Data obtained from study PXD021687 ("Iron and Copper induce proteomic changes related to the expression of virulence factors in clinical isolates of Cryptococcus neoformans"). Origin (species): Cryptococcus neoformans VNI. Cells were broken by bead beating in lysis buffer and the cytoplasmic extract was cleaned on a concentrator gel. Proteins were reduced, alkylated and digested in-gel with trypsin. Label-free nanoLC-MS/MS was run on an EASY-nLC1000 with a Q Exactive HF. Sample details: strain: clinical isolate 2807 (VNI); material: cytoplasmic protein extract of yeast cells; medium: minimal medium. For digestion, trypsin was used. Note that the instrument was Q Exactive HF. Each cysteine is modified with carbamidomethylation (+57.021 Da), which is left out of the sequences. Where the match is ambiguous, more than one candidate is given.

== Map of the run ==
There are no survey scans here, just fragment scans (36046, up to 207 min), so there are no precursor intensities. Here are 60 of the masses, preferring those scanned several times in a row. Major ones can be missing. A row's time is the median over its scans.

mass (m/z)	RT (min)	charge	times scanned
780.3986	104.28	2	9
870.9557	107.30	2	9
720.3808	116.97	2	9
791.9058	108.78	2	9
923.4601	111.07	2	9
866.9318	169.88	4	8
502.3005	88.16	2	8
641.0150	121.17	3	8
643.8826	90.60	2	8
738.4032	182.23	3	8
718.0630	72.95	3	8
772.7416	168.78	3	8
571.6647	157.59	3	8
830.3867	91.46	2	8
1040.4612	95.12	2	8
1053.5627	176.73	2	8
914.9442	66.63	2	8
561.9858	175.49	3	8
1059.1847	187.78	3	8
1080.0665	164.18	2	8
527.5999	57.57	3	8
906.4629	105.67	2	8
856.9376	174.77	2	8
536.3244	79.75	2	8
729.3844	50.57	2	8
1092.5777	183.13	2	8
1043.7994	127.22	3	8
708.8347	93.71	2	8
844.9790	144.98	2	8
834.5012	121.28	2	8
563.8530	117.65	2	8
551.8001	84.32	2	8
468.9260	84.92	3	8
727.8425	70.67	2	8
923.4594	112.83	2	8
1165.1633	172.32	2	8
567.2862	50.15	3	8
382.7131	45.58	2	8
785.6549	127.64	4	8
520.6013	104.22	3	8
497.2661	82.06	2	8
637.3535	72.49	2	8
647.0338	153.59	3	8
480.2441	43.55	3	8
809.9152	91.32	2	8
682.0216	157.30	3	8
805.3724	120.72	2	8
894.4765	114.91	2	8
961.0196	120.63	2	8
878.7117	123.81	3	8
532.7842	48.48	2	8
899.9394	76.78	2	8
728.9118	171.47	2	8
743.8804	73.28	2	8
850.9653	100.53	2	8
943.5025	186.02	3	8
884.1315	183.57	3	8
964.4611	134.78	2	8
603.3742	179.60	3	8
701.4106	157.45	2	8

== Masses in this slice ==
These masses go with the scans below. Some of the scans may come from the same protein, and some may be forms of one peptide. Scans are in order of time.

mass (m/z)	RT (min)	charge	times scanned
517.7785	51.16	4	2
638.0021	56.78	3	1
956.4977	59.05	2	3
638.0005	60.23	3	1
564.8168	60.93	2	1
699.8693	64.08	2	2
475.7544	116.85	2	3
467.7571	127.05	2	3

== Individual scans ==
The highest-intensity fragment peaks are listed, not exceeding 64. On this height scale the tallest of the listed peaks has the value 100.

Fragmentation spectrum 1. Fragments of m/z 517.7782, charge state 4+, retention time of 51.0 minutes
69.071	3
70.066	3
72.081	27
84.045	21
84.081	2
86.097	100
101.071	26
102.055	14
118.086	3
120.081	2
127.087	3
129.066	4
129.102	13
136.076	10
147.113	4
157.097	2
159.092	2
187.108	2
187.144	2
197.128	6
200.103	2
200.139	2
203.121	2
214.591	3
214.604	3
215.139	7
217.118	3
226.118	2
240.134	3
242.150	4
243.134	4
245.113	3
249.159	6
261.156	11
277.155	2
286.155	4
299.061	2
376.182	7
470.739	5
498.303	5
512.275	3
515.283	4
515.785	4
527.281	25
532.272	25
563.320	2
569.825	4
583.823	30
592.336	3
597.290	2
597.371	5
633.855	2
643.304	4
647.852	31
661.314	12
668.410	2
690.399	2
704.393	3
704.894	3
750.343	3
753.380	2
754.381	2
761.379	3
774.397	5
Fragment assignments:
147.113: y1
261.156: y2
376.182: y3
532.272: y5
661.314: y6
774.397: y7
470.739: b8++
527.281: b9++
583.823: b10++
647.852: b11++
704.393: b12++
129.102: y1-H2O
643.304: y6-H2O
157.097: int. GV
215.139: int. IE-CO
242.150: int. LQ
243.134: int. IE
70.066: imm. P
72.081: imm. V
84.045: imm. E-H2O
84.081: imm. K-NH3
86.097: imm. L/I
101.071: imm. Q
102.055: imm. E
704.894: b12++ 13C
Best hit: RNSRPNQSLLQIEGVDNK, probability 99%

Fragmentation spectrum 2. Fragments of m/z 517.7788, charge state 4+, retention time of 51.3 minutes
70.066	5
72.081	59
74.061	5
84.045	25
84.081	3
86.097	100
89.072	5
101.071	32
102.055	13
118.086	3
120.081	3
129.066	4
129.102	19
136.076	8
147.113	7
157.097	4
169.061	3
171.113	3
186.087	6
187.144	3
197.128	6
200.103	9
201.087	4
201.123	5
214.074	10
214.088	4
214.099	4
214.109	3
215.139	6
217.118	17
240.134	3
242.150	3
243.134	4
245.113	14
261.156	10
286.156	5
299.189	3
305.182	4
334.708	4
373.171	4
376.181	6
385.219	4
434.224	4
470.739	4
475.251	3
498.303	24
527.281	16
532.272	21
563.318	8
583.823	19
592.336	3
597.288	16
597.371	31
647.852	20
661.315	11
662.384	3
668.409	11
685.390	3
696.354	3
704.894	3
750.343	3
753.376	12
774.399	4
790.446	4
Same precursor as scan 1 and at about the same time. Shared peaks include scan 1's b10++, b11++, y1, y2, y3, y5, y6 and y7.
Fragment assignments:
147.113: y1
74.061: y1++
261.156: y2
376.181: y3
475.251: y4
532.272: y5
661.315: y6
774.399: y7
470.739: b8++
527.281: b9++
583.823: b10++
647.852: b11++
129.102: y1-H2O
157.097: int. GV
201.123: int. SL
215.139: int. IE-CO
242.150: int. LQ
243.134: int. IE
70.066: imm. P
72.081: imm. V
84.045: imm. E-H2O
84.081: imm. K-NH3
86.097: imm. L/I
101.071: imm. Q
102.055: imm. E
Best hit: RNSRPNQSLLQIEGVDNK, probability 99%

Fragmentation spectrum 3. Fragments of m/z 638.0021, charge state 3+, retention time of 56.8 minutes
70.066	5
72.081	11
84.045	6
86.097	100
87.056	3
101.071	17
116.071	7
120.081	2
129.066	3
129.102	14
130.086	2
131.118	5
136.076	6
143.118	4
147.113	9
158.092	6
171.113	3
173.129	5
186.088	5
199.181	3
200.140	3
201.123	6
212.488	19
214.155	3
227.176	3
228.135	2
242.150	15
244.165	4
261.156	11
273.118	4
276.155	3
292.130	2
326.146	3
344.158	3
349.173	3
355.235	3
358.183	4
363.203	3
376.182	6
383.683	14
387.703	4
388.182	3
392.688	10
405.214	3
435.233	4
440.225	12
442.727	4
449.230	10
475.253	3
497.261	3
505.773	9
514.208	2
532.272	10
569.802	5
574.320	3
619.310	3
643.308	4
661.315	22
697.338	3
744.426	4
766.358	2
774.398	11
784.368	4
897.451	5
Relative to scan 1, the neutral mass is about 156.10 Da lighter. Recurring here: scan 1's y1, y2, y3, y5, y6 and y7. Moved by the same mass, divided by the ion's charge: that scan's b8++ to 392.688 (b7++ here), b9++ to 449.230 (b8++ here), b10++ to 505.773 (b9++ here), b11++ to 569.802 (b10++ here).
Fragment assignments:
147.113: y1
261.156: y2
376.182: y3
475.253: y4
532.272: y5
661.315: y6
774.398: y7
387.703: y7++
358.183: b3
697.338: b6
349.173: b6++
784.368: b7
392.688: b7++
897.451: b8
449.230: b8++
505.773: b9++
569.802: b10++
129.102: y1-H2O
130.086: y1-NH3
643.308: y6-H2O
442.727: y8-H2O++
766.358: b7-H2O
383.683: b7-H2O++
440.225: b8-H2O++
497.261: b9-NH3++
87.056: a1
173.129: int. SL-CO
199.181: int. LL-CO
201.123: int. SL
214.155: int. LQ-CO
227.176: int. LL
242.150: int. LQ
355.235: int. LLQ
70.066: imm. P
72.081: imm. V
84.045: imm. E-H2O
86.097: imm. L/I
101.071: imm. Q
Best hit: NSRPNQSLLQIEGVDNK, probability 99%

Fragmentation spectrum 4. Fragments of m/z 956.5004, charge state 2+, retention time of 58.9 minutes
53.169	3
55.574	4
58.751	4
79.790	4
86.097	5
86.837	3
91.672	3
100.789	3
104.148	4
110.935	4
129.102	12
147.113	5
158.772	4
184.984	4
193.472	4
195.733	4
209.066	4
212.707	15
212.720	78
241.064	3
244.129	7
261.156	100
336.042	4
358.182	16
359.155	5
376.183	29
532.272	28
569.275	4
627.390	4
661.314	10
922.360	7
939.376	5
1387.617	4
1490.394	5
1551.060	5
Same neutral mass as scan 3, at another charge, but 2 min later. Recurring here: that scan's b3, y1, y2, y3, y5 and y6.
Fragment assignments:
147.113: y1
261.156: y2
376.183: y3
532.272: y5
661.314: y6
358.182: b3
569.275: b5
129.102: y1-H2O
244.129: y2-NH3
359.155: y3-NH3
86.097: imm. L/I
Best hit: NSRPNQSLLQIEGVDNK, probability 90%

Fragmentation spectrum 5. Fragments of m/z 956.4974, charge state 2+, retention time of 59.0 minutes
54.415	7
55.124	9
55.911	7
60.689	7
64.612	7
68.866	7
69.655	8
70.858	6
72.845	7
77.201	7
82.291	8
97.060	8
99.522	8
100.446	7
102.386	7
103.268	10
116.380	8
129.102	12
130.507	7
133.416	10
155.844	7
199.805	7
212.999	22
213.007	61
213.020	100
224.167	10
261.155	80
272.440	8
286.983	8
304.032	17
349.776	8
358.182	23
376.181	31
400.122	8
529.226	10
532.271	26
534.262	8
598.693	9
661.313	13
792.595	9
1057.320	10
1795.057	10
Same neutral mass as scan 3, at another charge, but 2 min later. The peaks in common include that scan's b3, y2, y3, y5 and y6.
Fragment assignments:
261.155: y2
376.181: y3
532.271: y5
661.313: y6
358.182: b3
129.102: y1-H2O
Best hit: NSRPNQSLLQIEGVDNK, probability 90%

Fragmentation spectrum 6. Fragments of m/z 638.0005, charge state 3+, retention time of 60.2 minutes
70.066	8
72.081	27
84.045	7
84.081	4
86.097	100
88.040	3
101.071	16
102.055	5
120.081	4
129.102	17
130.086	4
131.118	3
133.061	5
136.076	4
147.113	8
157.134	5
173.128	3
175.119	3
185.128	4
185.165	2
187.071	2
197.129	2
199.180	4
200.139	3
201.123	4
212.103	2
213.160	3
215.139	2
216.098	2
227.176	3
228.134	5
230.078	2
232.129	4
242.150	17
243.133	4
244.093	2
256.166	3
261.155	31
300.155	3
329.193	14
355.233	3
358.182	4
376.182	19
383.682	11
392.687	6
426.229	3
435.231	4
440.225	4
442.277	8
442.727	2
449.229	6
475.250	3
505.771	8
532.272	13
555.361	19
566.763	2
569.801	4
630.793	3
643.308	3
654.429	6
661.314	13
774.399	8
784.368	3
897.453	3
The same neutral mass as scan 5, in a different charge state. The peaks in common include that scan's b3, y2, y3, y5 and y6.
Fragment assignments:
147.113: y1
261.155: y2
376.182: y3
475.250: y4
532.272: y5
661.314: y6
774.399: y7
358.182: b3
784.368: b7
392.687: b7++
897.453: b8
449.229: b8++
505.771: b9++
569.801: b10++
129.102: y1-H2O
130.086: y1-NH3
643.308: y6-H2O
442.727: y8-H2O++
383.682: b7-H2O++
440.225: b8-H2O++
173.128: int. SL-CO
187.071: int. EG
199.180: int. LL-CO
201.123: int. SL
212.103: int. PN
215.139: int. IE-CO
216.098: int. QS
227.176: int. LL
230.078: int. DN
242.150: int. LQ
243.133: int. IE
300.155: int. IEG
355.233: int. LLQ
70.066: imm. P
72.081: imm. V
84.045: imm. E-H2O
84.081: imm. K-NH3
86.097: imm. L/I
88.040: imm. D
101.071: imm. Q
102.055: imm. E
Best hit: NSRPNQSLLQIEGVDNK, probability 99%

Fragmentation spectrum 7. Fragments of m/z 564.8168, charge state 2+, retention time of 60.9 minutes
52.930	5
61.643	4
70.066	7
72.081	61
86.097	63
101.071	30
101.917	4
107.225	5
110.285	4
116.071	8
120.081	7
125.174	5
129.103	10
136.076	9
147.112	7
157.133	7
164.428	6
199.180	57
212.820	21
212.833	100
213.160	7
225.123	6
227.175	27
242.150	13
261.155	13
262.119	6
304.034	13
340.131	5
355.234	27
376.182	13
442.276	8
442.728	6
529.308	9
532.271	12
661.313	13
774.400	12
Against scan 6, this peptide measures about 783.36 Da lighter. Recurring here: scan 6's y1, y2, y3, y5, y6 and y7.
Fragment assignments:
147.112: y1
261.155: y2
376.182: y3
532.271: y5
661.313: y6
774.400: y7
227.175: b2
355.234: b3
129.103: y1-H2O
442.728: y8-H2O++
199.180: a2
242.150: int. LQ
72.081: imm. V
86.097: imm. L/I
101.071: imm. Q
Best hit: LLQIEGVDNK, probability 99%

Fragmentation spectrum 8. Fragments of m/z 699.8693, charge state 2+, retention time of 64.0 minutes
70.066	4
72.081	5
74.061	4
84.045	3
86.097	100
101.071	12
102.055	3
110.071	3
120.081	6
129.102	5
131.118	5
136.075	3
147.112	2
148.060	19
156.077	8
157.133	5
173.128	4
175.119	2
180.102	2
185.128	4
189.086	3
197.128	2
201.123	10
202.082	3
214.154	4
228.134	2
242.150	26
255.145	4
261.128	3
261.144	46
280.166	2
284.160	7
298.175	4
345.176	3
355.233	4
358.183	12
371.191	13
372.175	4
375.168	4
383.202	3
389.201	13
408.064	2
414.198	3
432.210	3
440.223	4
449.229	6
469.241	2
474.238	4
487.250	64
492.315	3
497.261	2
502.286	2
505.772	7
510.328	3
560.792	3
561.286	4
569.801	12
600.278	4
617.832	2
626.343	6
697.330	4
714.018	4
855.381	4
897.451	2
Against scan 6, the neutral mass is about 513.26 Da lighter. The peaks in common include that scan's b3, b8, b8++, b9++ and b10++. Moved by the same mass: that scan's y6 to 148.060 (y1 here), y7 to 261.144 (y2 here).
Fragment assignments:
148.060: y1
261.144: y2
389.201: y3
502.286: y4
202.082: b2
358.183: b3
697.330: b6
897.451: b8
449.229: b8++
505.772: b9++
569.801: b10++
626.343: b11++
371.191: y3-H2O
372.175: y3-NH3
440.223: b8-H2O++
497.261: b9-NH3++
560.792: b10-H2O++
561.286: b10-NH3++
617.832: b11-NH3++
173.128: int. SL-CO
201.123: int. SL
214.154: int. LQ-CO
242.150: int. LQ
355.233: int. LLQ
70.066: imm. P
84.045: imm. E-H2O
86.097: imm. L/I
101.071: imm. Q
102.055: imm. E
Best hit: NSRPNQSLLQIE, probability 99%

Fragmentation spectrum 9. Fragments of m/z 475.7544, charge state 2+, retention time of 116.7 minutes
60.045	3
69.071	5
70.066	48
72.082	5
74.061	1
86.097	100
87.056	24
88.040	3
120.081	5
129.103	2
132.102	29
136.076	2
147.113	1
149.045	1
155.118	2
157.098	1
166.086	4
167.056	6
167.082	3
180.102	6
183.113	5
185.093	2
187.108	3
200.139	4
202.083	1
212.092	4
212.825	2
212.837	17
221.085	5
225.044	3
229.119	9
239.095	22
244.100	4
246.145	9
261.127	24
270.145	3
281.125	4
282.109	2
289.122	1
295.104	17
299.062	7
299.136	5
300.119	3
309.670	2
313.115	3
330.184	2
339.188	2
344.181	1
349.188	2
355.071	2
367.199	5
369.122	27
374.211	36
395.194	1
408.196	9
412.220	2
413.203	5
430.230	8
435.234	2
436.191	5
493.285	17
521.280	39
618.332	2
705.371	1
Fragment assignments:
132.102: y1
246.145: y2
430.230: y4
261.127: b2
374.211: b3
521.280: b4
618.332: b5
705.371: b6
229.119: y2-NH3
412.220: y4-H2O
413.203: y4-NH3
493.285: a4
157.098: int. PS-CO
167.082: int. PS-H2O
185.093: int. PS
202.083: int. SN
281.125: int. PSN-H2O
299.136: int. PSN
408.196: int. M(ox)LF
60.045: imm. S
70.066: imm. P
86.097: imm. L/I
87.056: imm. N
120.081: imm. F
Best hit: IM(ox)LFPSNI, probability 99%

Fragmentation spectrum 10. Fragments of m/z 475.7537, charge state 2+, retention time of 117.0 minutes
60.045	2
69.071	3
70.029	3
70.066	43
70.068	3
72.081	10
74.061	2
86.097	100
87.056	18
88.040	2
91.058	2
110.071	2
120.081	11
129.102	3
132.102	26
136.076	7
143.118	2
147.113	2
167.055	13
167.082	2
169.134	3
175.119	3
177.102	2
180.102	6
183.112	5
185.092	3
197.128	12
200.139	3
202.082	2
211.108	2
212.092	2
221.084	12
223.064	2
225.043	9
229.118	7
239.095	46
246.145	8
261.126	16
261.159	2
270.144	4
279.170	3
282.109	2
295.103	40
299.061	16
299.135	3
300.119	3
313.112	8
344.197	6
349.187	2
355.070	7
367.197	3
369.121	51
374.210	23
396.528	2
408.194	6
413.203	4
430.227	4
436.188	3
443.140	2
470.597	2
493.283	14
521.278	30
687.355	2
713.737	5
Same precursor as scan 9 and at about the same time. Shared peaks include scan 9's b2, b3, b4, y1, y2 and y4.
Fragment assignments:
132.102: y1
246.145: y2
430.227: y4
261.126: b2
374.210: b3
521.278: b4
229.118: y2-NH3
413.203: y4-NH3
197.128: b2-CH4SO
687.355: b6-H2O
493.283: a4
167.082: int. PS-H2O
185.092: int. PS
202.082: int. SN
261.159: int. LF
299.135: int. PSN
408.194: int. M(ox)LF
60.045: imm. S
70.066: imm. P
86.097: imm. L/I
87.056: imm. N
120.081: imm. F
Best hit: IM(ox)LFPSNI, probability 99%

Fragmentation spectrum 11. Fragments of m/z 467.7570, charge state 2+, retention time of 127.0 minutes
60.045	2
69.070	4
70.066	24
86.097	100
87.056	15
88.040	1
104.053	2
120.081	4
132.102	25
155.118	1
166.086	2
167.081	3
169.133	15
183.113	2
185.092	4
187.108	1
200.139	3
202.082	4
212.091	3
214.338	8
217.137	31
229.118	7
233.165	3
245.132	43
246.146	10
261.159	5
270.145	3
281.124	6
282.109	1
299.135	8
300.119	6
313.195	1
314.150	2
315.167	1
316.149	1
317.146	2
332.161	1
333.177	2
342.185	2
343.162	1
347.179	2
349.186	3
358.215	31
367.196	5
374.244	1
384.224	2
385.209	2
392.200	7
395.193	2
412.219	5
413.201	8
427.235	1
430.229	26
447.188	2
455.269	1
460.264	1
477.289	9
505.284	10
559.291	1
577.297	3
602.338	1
Against scan 10, this peptide measures about 15.99 Da lighter. Shared peaks include that scan's y1, y2 and y4. Moved by the same mass: scan 10's b2 to 245.132, b3 to 358.215, b4 to 505.284.
Fragment assignments:
132.102: y1
246.146: y2
333.177: y3
430.229: y4
577.297: y5
245.132: b2
358.215: b3
505.284: b4
602.338: b5
229.118: y2-NH3
315.167: y3-H2O
316.149: y3-NH3
412.219: y4-H2O
413.201: y4-NH3
559.291: y5-H2O
217.137: a2
477.289: a4
167.081: int. PS-H2O
185.092: int. PS
202.082: int. SN
233.165: int. LF-CO
261.159: int. LF
281.124: int. PSN-H2O
299.135: int. PSN
314.150: int. FPS-H2O
332.161: int. FPS
392.200: int. MLF
60.045: imm. S
70.066: imm. P
86.097: imm. L/I
87.056: imm. N
104.053: imm. M
120.081: imm. F
Best hit: IMLFPSNI, probability 99%

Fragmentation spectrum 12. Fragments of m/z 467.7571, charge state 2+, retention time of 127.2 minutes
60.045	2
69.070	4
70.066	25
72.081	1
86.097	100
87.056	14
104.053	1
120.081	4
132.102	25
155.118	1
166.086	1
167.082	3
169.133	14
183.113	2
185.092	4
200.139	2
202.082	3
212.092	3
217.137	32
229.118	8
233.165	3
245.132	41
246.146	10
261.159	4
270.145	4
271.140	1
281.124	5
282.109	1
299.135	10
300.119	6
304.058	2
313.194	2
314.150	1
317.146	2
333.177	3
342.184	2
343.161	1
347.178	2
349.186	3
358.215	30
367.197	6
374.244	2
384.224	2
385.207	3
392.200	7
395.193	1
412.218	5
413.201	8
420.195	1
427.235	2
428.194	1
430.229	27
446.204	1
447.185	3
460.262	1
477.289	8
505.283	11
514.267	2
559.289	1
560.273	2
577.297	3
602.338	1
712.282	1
Same precursor as scan 11 and at about the same time. Shared peaks include scan 11's b3, b4, b5, y1, y2, y3, y4 and y5.
Fragment assignments:
132.102: y1
246.146: y2
333.177: y3
430.229: y4
577.297: y5
245.132: b2
358.215: b3
505.283: b4
602.338: b5
229.118: y2-NH3
412.218: y4-H2O
413.201: y4-NH3
559.289: y5-H2O
560.273: y5-NH3
217.137: a2
477.289: a4
167.082: int. PS-H2O
185.092: int. PS
202.082: int. SN
233.165: int. LF-CO
261.159: int. LF
281.124: int. PSN-H2O
299.135: int. PSN
392.200: int. MLF
446.204: int. FPSN
60.045: imm. S
70.066: imm. P
86.097: imm. L/I
87.056: imm. N
104.053: imm. M
120.081: imm. F
Best hit: IMLFPSNI, probability 99%

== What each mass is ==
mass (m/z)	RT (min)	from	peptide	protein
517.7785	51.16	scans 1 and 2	RNSRPNQSLLQIEGVDNK	Large subunit ribosomal protein L33-b (J9VU28)
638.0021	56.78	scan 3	NSRPNQSLLQIEGVDNK	Large subunit ribosomal protein L33-b (J9VU28)
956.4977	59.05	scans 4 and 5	NSRPNQSLLQIEGVDNK	Large subunit ribosomal protein L33-b (J9VU28)
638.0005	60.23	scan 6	NSRPNQSLLQIEGVDNK	Large subunit ribosomal protein L33-b (J9VU28)
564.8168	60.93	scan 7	LLQIEGVDNK	Large subunit ribosomal protein L33-b (J9VU28)
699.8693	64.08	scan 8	NSRPNQSLLQIE	Large subunit ribosomal protein L33-b (J9VU28)
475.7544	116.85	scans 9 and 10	IM(ox)LFPSNI	Large subunit ribosomal protein L33-b (J9VU28)
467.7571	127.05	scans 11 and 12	IMLFPSNI	Large subunit ribosomal protein L33-b (J9VU28)

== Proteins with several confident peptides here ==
- Scans 1, 2, 3, 4, 5, 6, 7, 8, 9, 10, 11 and 12: 5 peptides of Large subunit ribosomal protein L33-b (CNAG_05800, J9VU28). These scans cover residues 19-36 and 98-105 of its 105 residues.